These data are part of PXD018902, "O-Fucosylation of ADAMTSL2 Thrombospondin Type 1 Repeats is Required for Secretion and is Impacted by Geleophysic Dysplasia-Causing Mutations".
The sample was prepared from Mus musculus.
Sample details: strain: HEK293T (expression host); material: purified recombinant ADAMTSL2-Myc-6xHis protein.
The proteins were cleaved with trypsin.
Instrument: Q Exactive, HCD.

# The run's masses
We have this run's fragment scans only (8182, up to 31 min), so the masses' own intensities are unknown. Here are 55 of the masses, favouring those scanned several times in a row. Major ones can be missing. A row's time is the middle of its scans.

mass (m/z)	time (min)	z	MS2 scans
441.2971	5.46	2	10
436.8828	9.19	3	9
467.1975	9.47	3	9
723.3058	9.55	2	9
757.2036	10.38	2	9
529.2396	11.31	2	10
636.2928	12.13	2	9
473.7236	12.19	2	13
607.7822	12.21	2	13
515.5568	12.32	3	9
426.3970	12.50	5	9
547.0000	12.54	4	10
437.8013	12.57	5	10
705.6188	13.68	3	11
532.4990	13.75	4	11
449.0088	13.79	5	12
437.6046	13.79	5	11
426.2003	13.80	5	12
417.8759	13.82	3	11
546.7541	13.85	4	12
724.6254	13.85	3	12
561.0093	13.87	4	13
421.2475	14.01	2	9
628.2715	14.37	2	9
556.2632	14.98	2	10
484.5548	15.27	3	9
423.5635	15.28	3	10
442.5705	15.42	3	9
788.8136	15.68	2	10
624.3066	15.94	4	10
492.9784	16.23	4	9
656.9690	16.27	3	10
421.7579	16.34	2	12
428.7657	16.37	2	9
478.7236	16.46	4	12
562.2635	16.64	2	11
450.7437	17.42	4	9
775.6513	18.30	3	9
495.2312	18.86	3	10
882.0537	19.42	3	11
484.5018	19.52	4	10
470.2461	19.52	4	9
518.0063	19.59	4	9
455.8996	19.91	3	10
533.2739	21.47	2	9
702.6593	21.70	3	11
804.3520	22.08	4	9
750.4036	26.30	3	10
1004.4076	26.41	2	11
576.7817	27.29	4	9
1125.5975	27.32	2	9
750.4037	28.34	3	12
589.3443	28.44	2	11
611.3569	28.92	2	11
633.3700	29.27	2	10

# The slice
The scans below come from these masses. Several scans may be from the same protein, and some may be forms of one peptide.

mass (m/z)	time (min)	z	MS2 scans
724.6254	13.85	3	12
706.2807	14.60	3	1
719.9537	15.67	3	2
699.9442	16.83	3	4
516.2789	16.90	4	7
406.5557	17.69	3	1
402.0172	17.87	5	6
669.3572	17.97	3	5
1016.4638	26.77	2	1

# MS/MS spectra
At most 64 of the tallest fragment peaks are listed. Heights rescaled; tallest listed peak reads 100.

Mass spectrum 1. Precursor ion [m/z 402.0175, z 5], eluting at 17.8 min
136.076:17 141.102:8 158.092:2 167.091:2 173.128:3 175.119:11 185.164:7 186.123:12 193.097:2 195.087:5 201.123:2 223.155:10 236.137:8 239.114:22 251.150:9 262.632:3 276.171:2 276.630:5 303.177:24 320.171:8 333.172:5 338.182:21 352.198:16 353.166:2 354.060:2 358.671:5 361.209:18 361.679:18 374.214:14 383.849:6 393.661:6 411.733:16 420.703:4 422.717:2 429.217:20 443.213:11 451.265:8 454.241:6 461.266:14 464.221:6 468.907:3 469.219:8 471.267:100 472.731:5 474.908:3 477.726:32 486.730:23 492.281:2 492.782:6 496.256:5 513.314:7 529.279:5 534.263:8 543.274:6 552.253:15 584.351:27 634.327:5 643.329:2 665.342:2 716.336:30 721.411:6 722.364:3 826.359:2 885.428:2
Ion assignments: 175.12 = y1 +R; 303.18 = y3 +GA; 374.21 = y4 +A; 471.27 = y5 +P; 236.14 = y5(2+); 584.35 = y6 +I; 721.41 = y7 +H; 361.21 = y7(2+); 411.73 = y8(2+) +T; 461.27 = y9(2+) +V; 186.12 = b2 +KG; 552.25 = b5 +NN[Deamidated]H; 276.63 = b5(2+); 665.34 = b6 +L; 333.17 = b6(2+); 722.36 = b7 +G; 361.68 = b7(2+); 885.43 = b8 +Y; 443.21 = b8(2+); 486.73 = b9(2+) +S; 543.27 = b10(2+) +L; 643.33 = b12(2+) +VT; 474.91 = b13(3+) +H; 158.09 = y1-NH3; 454.24 = y5-NH3; 353.17 = b7-NH3(2+); 477.73 = b9-H2O(2+); 534.26 = b10-H2O(2+); 634.33 = b12-H2O(2+); 173.13 = int SL-CO; 201.12 = int SL; 223.16 = int HL-CO; 239.11 = int TH; 251.15 = int HL; 320.17 = int VTH-H2O; 338.18 = int VTH; 352.20 = int THI; 451.27 = int LVTH; 136.08 = immonium Y
Peptide matches:
* KGNN[Deamidated]HLGYSLVTHIPAGAR (50%)
* KGN[Deamidated]NHLGYSLVTHIPAGAR (45%)
Source protein: ADAMTS-like protein 2 (Adamtsl2, Q7TSK7)

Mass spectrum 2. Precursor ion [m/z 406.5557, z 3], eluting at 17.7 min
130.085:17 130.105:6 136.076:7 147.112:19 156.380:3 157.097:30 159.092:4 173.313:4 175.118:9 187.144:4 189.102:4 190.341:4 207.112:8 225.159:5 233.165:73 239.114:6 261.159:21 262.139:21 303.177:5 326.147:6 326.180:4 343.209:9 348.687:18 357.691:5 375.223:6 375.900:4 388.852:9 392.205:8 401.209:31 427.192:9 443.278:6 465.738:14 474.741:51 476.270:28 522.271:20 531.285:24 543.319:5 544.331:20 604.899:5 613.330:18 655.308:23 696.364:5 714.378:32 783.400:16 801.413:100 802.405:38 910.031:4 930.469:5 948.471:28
Ion assignments: 147.11 = y1 +K; 262.14 = y2 +D; 375.22 = y3 +L; 476.27 = y4 +T; 613.33 = y5 +H; 714.38 = y6 +T; 357.69 = y6(2+); 801.41 = y7 +S; 401.21 = y7(2+); 948.47 = y8 +F; 474.74 = y8(2+); 531.29 = y9(2+) +L; 157.10 = b2 +GV; 130.09 = y1-NH3; 696.36 = y6-H2O; 348.69 = y6-H2O(2+); 783.40 = y7-H2O; 392.21 = y7-H2O(2+); 930.47 = y8-H2O; 465.74 = y8-H2O(2+); 233.17 = int LF-CO; 239.11 = int TH; 261.16 = int LF; 326.15 = int STH; 427.19 = int STHT
Peptide matches:
* GVLFSTHTLDK (99%)
Source protein: ADAMTS-like protein 2 (Adamtsl2, Q7TSK7)

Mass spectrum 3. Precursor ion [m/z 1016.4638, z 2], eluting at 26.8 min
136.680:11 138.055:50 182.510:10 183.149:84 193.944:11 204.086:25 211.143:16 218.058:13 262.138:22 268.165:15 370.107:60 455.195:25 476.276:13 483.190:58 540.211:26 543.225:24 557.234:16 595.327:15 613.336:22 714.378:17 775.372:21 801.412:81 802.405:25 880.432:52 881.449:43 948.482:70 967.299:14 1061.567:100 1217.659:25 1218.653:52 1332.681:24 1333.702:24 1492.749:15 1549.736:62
Against scan 2, this peptide measures about 814.27 Da heavier. The peaks in common include scan 2's y2, y4, y5, y6, y7 and y8.
Ion assignments: 262.14 = y2 +DK; 476.28 = y4 +TL; 613.34 = y5 +H; 714.38 = y6 +T; 801.41 = y7 +S; 948.48 = y8 +F; 1061.57 = y9 +L; 1217.66 = y11 +GV; 1332.68 = y12 +D; 1549.74 = y14 +GC[Carbamidomethyl]; 775.37 = y14(2+); 880.43 = y16(2+) +PI; 370.11 = b3 +C[Pyro-carbamidomethyl]EP; 483.19 = b4 +I; 540.21 = b5 +G; 595.33 = y5-H2O; 455.20 = a4; 183.15 = int PI-CO; 211.14 = int PI; 268.17 = int PIG; 543.23 = int PIGC[Carbamidomethyl]D
Peptide matches:
* C[Pyro-carbamidomethyl]EPIGC[Carbamidomethyl]DGVLFSTHTLDK (75%)
Source protein: ADAMTS-like protein 2 (Adamtsl2, Q7TSK7), if the peptide is right

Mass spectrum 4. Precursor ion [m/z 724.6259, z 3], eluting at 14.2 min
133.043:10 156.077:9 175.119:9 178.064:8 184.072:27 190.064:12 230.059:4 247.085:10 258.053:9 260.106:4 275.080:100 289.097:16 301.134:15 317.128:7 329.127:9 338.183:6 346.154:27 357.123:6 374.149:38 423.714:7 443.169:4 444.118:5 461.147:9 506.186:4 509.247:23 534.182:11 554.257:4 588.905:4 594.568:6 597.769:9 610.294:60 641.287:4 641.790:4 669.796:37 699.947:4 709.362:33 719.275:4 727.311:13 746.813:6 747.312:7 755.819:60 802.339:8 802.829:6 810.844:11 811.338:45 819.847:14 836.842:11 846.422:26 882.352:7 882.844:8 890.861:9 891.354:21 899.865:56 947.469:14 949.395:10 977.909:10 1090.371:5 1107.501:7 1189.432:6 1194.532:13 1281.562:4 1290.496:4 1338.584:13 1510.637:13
Ion assignments: 175.12 = y1 +R; 338.18 = y2 +Y; 509.25 = y4 +GN; 610.29 = y5 +T; 709.36 = y6 +V; 846.42 = y7 +H; 423.71 = y7(2+); 947.47 = y8 +T; 1107.50 = y9 +C[Carbamidomethyl]; 554.26 = y9(2+); 1194.53 = y10 +S; 597.77 = y10(2+); 1281.56 = y11 +S; 641.29 = y11(2+); 1338.58 = y12 +G; 669.80 = y12(2+); 727.31 = y13(2+) +D; 1510.64 = y14 +G; 755.82 = y14(2+); 819.85 = y15(2+) +Q; 899.87 = y16(2+) +C[Carbamidomethyl]; 949.40 = y17(2+) +V; 977.91 = y18(2+) +G; 275.08 = b2 +[Carbamidomethyl]-C[Carbamidomethyl]G; 374.15 = b3 +V; 534.18 = b4 +C[Carbamidomethyl]; 746.81 = y14-H2O(2+); 747.31 = y14-NH3(2+); 810.84 = y15-H2O(2+); 811.34 = y15-NH3(2+); 890.86 = y16-H2O(2+); 891.35 = y16-NH3(2+); 190.06 = a1; 247.09 = a2; 346.15 = a3; 506.19 = a4; 260.11 = int VC[Carbamidomethyl]; 289.10 = int C[Carbamidomethyl]Q; 317.13 = int GVC[Carbamidomethyl]; 461.15 = int C[Carbamidomethyl]QGD; 133.04 = immonium C(cam); 641.79 = y11(2+) M+1
Peptide matches:
* [Carbamidomethyl]-C[Carbamidomethyl]GVC[Carbamidomethyl]QGDGSSC[Carbamidomethyl]THVTGNYR (90%)
Source protein: ADAMTS-like protein 2 (Adamtsl2, Q7TSK7)

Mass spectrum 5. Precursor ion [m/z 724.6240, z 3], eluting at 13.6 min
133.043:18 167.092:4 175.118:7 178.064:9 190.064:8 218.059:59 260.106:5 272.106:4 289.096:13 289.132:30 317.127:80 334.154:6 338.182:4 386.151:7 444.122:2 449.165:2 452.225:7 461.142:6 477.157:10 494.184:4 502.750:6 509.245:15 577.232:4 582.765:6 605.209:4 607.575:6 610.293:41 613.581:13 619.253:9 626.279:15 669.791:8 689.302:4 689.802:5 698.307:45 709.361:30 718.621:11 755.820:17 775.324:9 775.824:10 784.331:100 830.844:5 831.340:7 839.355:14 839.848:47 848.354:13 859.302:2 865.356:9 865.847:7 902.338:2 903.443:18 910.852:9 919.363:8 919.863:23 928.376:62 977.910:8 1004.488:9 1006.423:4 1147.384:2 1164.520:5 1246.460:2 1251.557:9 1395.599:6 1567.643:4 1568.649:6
Same precursor as scan 4. A modification may sit on another residue here, which would move the fragments between the two sites. Recurring here: that scan's y1, y2, y4, y5 and y6.
Ion assignments: 175.12 = y1 +R; 338.18 = y2 +Y; 452.23 = y3 +N; 509.25 = y4 +G; 610.29 = y5 +T; 709.36 = y6 +V; 903.44 = y7 +H[Carbamidomethyl]; 1004.49 = y8 +T; 502.75 = y8(2+); 1164.52 = y9 +C[Carbamidomethyl]; 582.77 = y9(2+); 1251.56 = y10 +S; 626.28 = y10(2+); 669.79 = y11(2+) +S; 1395.60 = y12 +G; 698.31 = y12(2+); 755.82 = y13(2+) +D; 1567.64 = y14 +G; 784.33 = y14(2+); 848.35 = y15(2+) +Q; 928.38 = y16(2+) +C[Carbamidomethyl]; 619.25 = y16(3+); 977.91 = y17(2+) +V; 1006.42 = y18(2+) +G; 218.06 = b2 +C[Carbamidomethyl]G; 317.13 = b3 +V; 477.16 = b4 +C[Carbamidomethyl]; 689.30 = y12-H2O(2+); 775.32 = y14-H2O(2+); 775.82 = y14-NH3(2+); 839.36 = y15-H2O(2+); 839.85 = y15-NH3(2+); 919.36 = y16-H2O(2+); 919.86 = y16-NH3(2+); 133.04 = a1; 190.06 = a2; 289.13 = a3; 449.17 = a4; 718.62 = prec-H2O(3+); 260.11 = int VC[Carbamidomethyl]; 289.10 = int C[Carbamidomethyl]Q; 461.14 = int C[Carbamidomethyl]QGD; 689.80 = y12-H2O(2+) M+1; 1568.65 = y14 M+1
Peptide matches:
* C[Carbamidomethyl]GVC[Carbamidomethyl]QGDGSSC[Carbamidomethyl]TH[Carbamidomethyl]VTGNYR (90%)
Source protein: ADAMTS-like protein 2 (Adamtsl2, Q7TSK7)

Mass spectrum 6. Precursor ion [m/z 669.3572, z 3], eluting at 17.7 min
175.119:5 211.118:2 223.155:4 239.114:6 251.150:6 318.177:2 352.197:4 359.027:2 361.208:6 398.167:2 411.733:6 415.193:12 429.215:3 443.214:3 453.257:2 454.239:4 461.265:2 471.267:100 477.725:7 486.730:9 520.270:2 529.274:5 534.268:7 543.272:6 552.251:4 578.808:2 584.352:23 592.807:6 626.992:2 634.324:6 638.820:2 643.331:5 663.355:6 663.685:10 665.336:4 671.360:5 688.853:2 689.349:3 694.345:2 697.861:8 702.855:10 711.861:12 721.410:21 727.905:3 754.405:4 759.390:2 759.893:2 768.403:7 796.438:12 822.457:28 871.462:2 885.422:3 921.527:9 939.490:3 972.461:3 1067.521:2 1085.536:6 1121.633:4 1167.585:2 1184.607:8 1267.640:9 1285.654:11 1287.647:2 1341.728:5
Ion assignments: 175.12 = y1 +R; 471.27 = y5; 584.35 = y6 +I; 721.41 = y7 +H; 361.21 = y7(2+); 822.46 = y8 +T; 411.73 = y8(2+); 921.53 = y9 +V; 461.27 = y9(2+); 1121.63 = y11 +SL; 1341.73 = y13 +GY; 671.36 = y13(2+); 727.91 = y14(2+) +L; 796.44 = y15(2+) +H; 939.49 = y18(2+) +GNN[Deamidated]; 415.19 = b4; 552.25 = b5 +H; 665.34 = b6 +L; 885.42 = b8 +GY; 443.21 = b8(2+); 972.46 = b9 +S; 486.73 = b9(2+); 1085.54 = b10 +L; 543.27 = b10(2+); 1184.61 = b11 +V; 592.81 = b11(2+); 1285.65 = b12 +T; 643.33 = b12(2+); 711.86 = b13(2+) +H; 768.40 = b14(2+) +I; 454.24 = y5-NH3; 398.17 = b4-NH3; 477.73 = b9-H2O(2+); 1067.52 = b10-H2O; 534.27 = b10-H2O(2+); 1167.59 = b11-NH3; 1267.64 = b12-H2O; 634.32 = b12-H2O(2+); 702.86 = b13-H2O(2+); 759.39 = b14-H2O(2+); 759.89 = b14-NH3(2+); 663.36 = prec-H2O(3+); 663.69 = prec-NH3(3+); 211.12 = int TH-CO; 223.16 = int HL-CO; 239.11 = int TH; 251.15 = int HL; 352.20 = int THI
Peptide matches:
* KGNN[Deamidated]HLGYSLVTHIPAGAR (60%)
* KGN[Deamidated]NHLGYSLVTHIPAGAR (35%)
Source protein: ADAMTS-like protein 2 (Adamtsl2, Q7TSK7)

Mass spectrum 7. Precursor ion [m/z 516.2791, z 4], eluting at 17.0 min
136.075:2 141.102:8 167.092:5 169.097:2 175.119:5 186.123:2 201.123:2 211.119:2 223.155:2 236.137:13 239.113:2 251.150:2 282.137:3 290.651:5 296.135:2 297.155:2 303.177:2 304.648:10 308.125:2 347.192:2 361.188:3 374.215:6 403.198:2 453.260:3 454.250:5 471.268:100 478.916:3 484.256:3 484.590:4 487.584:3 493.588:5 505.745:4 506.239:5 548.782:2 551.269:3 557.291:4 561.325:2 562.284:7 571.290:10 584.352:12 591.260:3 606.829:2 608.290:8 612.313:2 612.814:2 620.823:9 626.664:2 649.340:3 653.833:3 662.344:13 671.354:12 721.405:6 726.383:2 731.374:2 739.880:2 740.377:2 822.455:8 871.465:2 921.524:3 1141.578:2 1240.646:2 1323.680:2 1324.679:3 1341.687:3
Ion assignments: 175.12 = y1 +R; 303.18 = y3 +GA; 374.22 = y4 +A; 471.27 = y5 +P; 236.14 = y5(2+); 584.35 = y6 +I; 721.41 = y7 +H; 822.46 = y8 +T; 921.52 = y9 +V; 561.33 = y11(2+) +SL; 186.12 = b1 +[Carbamidomethyl]-K; 608.29 = b5; 304.65 = b5(2+); 361.19 = b6(2+) +L; 1141.58 = b10; 571.29 = b10(2+); 1240.65 = b11 +V; 620.82 = b11(2+); 1341.69 = b12 +T; 671.35 = b12(2+); 739.88 = b13(2+) +H; 493.59 = b13(3+); 591.26 = b5-NH3; 296.14 = b5-NH3(2+); 505.75 = b9-H2O(2+); 506.24 = b9-NH3(2+); 562.28 = b10-H2O(2+); 612.31 = b11-NH3(2+); 1323.68 = b12-H2O; 1324.68 = b12-NH3; 662.34 = b12-H2O(2+); 871.47 = b16-H2O(2+); 141.10 = int PA-CO; 169.10 = int PA; 201.12 = int SL; 211.12 = int TH-CO; 223.16 = int HL-CO; 239.11 = int TH; 251.15 = int HL; 297.16 = int PAGA; 308.13 = int GYS; 136.08 = immonium Y; 612.81 = b11-NH3(2+) M+1; 740.38 = b13(2+) M+1
Peptide matches:
* [Carbamidomethyl]-KGNNHLGYSLVTHIPAGAR (40%)
* K[Carbamidomethyl]GNNHLGYSLVTHIPAGAR (20%)
* KGNNH[Carbamidomethyl]LGYSLVTHIPAGAR (15%)
Source protein: ADAMTS-like protein 2 (Adamtsl2, Q7TSK7), if the peptide is right

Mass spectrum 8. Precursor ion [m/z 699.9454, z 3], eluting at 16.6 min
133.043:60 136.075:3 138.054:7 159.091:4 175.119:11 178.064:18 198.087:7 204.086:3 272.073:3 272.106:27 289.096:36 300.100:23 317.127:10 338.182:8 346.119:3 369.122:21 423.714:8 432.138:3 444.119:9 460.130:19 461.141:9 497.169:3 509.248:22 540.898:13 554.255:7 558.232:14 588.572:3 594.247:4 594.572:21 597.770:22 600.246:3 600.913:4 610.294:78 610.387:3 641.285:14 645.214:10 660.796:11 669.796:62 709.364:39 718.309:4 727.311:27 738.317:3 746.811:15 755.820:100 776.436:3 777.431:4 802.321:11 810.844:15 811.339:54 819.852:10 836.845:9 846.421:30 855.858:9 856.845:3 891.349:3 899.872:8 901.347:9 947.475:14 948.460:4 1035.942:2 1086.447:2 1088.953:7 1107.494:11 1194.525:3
Against scan 5, this peptide measures about 74.04 Da lighter. Recurring here: scan 5's y1, y2, y4, y5 and y6.
Ion assignments: 175.12 = y1 +R; 338.18 = y2 +Y; 509.25 = y4 +GN; 610.29 = y5 +T; 709.36 = y6 +V; 846.42 = y7 +H; 423.71 = y7(2+); 947.48 = y8 +T; 1107.49 = y9 +C[Carbamidomethyl]; 554.26 = y9(2+); 1194.53 = y10 +S; 597.77 = y10(2+); 641.29 = y11(2+) +S; 669.80 = y12(2+) +G; 727.31 = y13(2+) +D; 755.82 = y14(2+) +G; 819.85 = y15(2+) +Q; 899.87 = y16(2+) +C[Carbamidomethyl]; 600.25 = y16(3+); 300.10 = b3 +C[Pyro-carbamidomethyl]GV; 460.13 = b4 +C[Carbamidomethyl]; 645.21 = b6 +QG; 660.80 = y12-H2O(2+); 718.31 = y13-H2O(2+); 746.81 = y14-H2O(2+); 810.84 = y15-H2O(2+); 811.34 = y15-NH3(2+); 891.35 = y16-NH3(2+); 272.11 = a3; 432.14 = a4; 289.10 = int C[Carbamidomethyl]Q; 317.13 = int GVC[Carbamidomethyl]; 346.12 = int C[Carbamidomethyl]QG; 461.14 = int C[Carbamidomethyl]QGD; 133.04 = immonium C(cam); 136.08 = immonium Y
Peptide matches:
* C[Pyro-carbamidomethyl]GVC[Carbamidomethyl]QGDGSSC[Carbamidomethyl]THVTGNYR (70%)
Source protein: ADAMTS-like protein 2 (Adamtsl2, Q7TSK7), if the peptide is right

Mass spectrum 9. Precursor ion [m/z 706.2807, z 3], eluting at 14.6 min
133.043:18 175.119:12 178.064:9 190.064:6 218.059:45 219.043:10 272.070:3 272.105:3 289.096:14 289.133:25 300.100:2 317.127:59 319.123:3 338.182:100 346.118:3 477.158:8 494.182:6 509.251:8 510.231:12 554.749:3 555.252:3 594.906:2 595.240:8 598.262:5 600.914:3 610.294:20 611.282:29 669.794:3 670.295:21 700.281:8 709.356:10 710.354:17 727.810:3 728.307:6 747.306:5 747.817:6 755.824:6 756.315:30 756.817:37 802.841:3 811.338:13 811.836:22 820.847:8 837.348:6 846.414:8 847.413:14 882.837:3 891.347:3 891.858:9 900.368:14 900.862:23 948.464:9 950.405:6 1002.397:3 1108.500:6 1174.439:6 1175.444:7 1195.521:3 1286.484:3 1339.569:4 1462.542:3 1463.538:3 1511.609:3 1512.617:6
Ion assignments: 175.12 = y1 +R; 338.18 = y2 +Y; 510.23 = y4 +GN[Deamidated]; 611.28 = y5 +T; 710.35 = y6 +V; 847.41 = y7 +H; 948.46 = y8 +T; 1108.50 = y9 +C[Carbamidomethyl]; 554.75 = y9(2+); 1195.52 = y10 +S; 598.26 = y10(2+); 1339.57 = y12 +GS; 670.30 = y12(2+); 727.81 = y13(2+) +D; 1511.61 = y14 +G; 756.32 = y14(2+); 900.37 = y16(2+) +C[Carbamidomethyl]Q; 218.06 = b2 +C[Carbamidomethyl]G; 317.13 = b3 +V; 477.16 = b4 +C[Carbamidomethyl]; 747.31 = y14-H2O(2+); 811.34 = y15-H2O(2+); 811.84 = y15-NH3(2+); 891.35 = y16-H2O(2+); 891.86 = y16-NH3(2+); 133.04 = a1; 190.06 = a2; 289.13 = a3; 700.28 = prec-NH3(3+); 289.10 = int C[Carbamidomethyl]Q; 346.12 = int C[Carbamidomethyl]QG; 555.25 = y9(2+) M+1; 728.31 = y13(2+) M+1; 756.82 = y14(2+) M+1; 900.86 = y16(2+) M+1; 1512.62 = y14 M+1
Peptide matches:
* C[Carbamidomethyl]GVC[Carbamidomethyl]QGDGSSC[Carbamidomethyl]THVTGN[Deamidated]YR isolated at M+1 (90%)
Source protein: ADAMTS-like protein 2 (Adamtsl2, Q7TSK7)

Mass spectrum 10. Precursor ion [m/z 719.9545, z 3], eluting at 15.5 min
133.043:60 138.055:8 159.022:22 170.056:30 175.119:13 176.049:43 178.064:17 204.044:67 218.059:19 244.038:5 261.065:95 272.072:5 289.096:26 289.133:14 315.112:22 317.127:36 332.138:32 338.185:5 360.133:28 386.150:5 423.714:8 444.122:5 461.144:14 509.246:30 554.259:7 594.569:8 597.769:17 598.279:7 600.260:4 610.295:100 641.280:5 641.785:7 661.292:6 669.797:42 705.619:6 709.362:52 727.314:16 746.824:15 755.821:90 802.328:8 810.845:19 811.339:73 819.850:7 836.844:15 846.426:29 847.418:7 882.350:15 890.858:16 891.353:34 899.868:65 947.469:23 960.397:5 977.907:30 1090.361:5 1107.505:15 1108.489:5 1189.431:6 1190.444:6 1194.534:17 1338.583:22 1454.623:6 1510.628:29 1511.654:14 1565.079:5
Relative to scan 5, this peptide measures about 14.01 Da lighter. The peaks in common include scan 5's y1, y2, y4, y5 and y6. Shifted by that mass: that scan's b2 to 204.04 (b1 here).
Ion assignments: 175.12 = y1 +R; 338.19 = y2 +Y; 509.25 = y4 +GN; 610.30 = y5 +T; 709.36 = y6 +V; 846.43 = y7 +H; 423.71 = y7(2+); 947.47 = y8 +T; 1107.51 = y9 +C[Carbamidomethyl]; 554.26 = y9(2+); 1194.53 = y10 +S; 597.77 = y10(2+); 641.28 = y11(2+) +S; 1338.58 = y12 +G; 669.80 = y12(2+); 727.31 = y13(2+) +D; 1510.63 = y14 +G; 755.82 = y14(2+); 819.85 = y15(2+) +Q; 899.87 = y16(2+) +C[Carbamidomethyl]; 977.91 = y18(2+) +GV; 204.04 = b1 +[Carbamyl]-C[Carbamidomethyl]; 261.07 = b2 +G; 360.13 = b3 +V; 810.85 = y15-H2O(2+); 811.34 = y15-NH3(2+); 890.86 = y16-H2O(2+); 891.35 = y16-NH3(2+); 176.05 = a1; 332.14 = a3; 289.10 = int C[Carbamidomethyl]Q; 317.13 = int GVC[Carbamidomethyl]; 461.14 = int C[Carbamidomethyl]QGD; 133.04 = immonium C(cam); 641.79 = y11(2+) M+1
Peptide matches:
* [Carbamyl]-C[Carbamidomethyl]GVC[Carbamidomethyl]QGDGSSC[Carbamidomethyl]THVTGNYR (90%)
Source protein: ADAMTS-like protein 2 (Adamtsl2, Q7TSK7)

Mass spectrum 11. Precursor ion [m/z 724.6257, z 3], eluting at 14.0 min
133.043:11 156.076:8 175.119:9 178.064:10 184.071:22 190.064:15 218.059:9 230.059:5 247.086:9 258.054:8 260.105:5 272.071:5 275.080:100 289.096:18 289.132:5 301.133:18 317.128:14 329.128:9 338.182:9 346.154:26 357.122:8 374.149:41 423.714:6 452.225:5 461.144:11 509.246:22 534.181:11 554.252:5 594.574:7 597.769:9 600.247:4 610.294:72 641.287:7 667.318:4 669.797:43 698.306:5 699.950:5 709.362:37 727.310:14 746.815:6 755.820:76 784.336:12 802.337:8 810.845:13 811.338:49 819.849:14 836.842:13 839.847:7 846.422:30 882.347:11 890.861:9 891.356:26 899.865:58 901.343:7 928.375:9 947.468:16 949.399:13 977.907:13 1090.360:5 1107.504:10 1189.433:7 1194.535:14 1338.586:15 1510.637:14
The same precursor as scan 4 and at about the same time. Recurring here: scan 4's y12(2+), y13(2+), y14, y14(2+), y15(2+), y16(2+), y17(2+) and y18(2+).
Ion assignments: 175.12 = y1 +R; 338.18 = y2 +Y; 452.23 = y3 +N; 509.25 = y4 +G; 610.29 = y5 +T; 709.36 = y6 +V; 846.42 = y7 +H; 423.71 = y7(2+); 947.47 = y8 +T; 1107.50 = y9 +C[Carbamidomethyl]; 554.25 = y9(2+); 1194.54 = y10 +S; 597.77 = y10(2+); 641.29 = y11(2+) +S; 1338.59 = y12 +G; 669.80 = y12(2+); 727.31 = y13(2+) +D; 1510.64 = y14 +G; 755.82 = y14(2+); 819.85 = y15(2+) +Q; 899.87 = y16(2+) +C[Carbamidomethyl]; 600.25 = y16(3+); 949.40 = y17(2+) +V; 977.91 = y18(2+) +G; 218.06 = b1 +[Carbamidomethyl]-C[Carbamidomethyl]; 275.08 = b2 +G; 374.15 = b3 +V; 534.18 = b4 +C[Carbamidomethyl]; 746.82 = y14-H2O(2+); 810.85 = y15-H2O(2+); 811.34 = y15-NH3(2+); 890.86 = y16-H2O(2+); 891.36 = y16-NH3(2+); 190.06 = a1; 247.09 = a2; 346.15 = a3; 260.11 = int VC[Carbamidomethyl]; 289.10 = int C[Carbamidomethyl]Q; 317.13 = int GVC[Carbamidomethyl]; 461.14 = int C[Carbamidomethyl]QGD; 133.04 = immonium C(cam)
Peptide matches:
* [Carbamidomethyl]-C[Carbamidomethyl]GVC[Carbamidomethyl]QGDGSSC[Carbamidomethyl]THVTGNYR (90%)
Source protein: ADAMTS-like protein 2 (Adamtsl2, Q7TSK7)

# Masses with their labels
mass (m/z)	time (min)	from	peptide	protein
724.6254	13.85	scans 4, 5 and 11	[Carbamidomethyl]-C[Carbamidomethyl]GVC[Carbamidomethyl]QGDGSSC[Carbamidomethyl]THVTGNYR	Adamtsl2
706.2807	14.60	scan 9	C[Carbamidomethyl]GVC[Carbamidomethyl]QGDGSSC[Carbamidomethyl]THVTGN[Deamidated]YR isolated at M+1	Adamtsl2
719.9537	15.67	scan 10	[Carbamyl]-C[Carbamidomethyl]GVC[Carbamidomethyl]QGDGSSC[Carbamidomethyl]THVTGNYR	Adamtsl2
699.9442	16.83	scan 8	C[Pyro-carbamidomethyl]GVC[Carbamidomethyl]QGDGSSC[Carbamidomethyl]THVTGNYR (uncertain)	Adamtsl2, if the peptide is right
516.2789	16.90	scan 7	[Carbamidomethyl]-KGNNHLGYSLVTHIPAGAR (only a guess)	Adamtsl2, if the peptide is right
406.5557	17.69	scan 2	GVLFSTHTLDK	Adamtsl2
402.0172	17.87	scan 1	KGNN[Deamidated]HLGYSLVTHIPAGAR (site uncertain)	Adamtsl2
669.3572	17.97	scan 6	KGNN[Deamidated]HLGYSLVTHIPAGAR (site uncertain)	Adamtsl2
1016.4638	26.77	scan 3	C[Pyro-carbamidomethyl]EPIGC[Carbamidomethyl]DGVLFSTHTLDK (uncertain)	Adamtsl2, if the peptide is right

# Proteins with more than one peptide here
- Scans 1, 2, 4, 5, 6, 9, 10 and 11: 3 peptides of ADAMTS-like protein 2 (Adamtsl2, Q7TSK7). These scans cover residues 192-240 of its 957 residues. Scans 3, 7 and 8 may belong here too.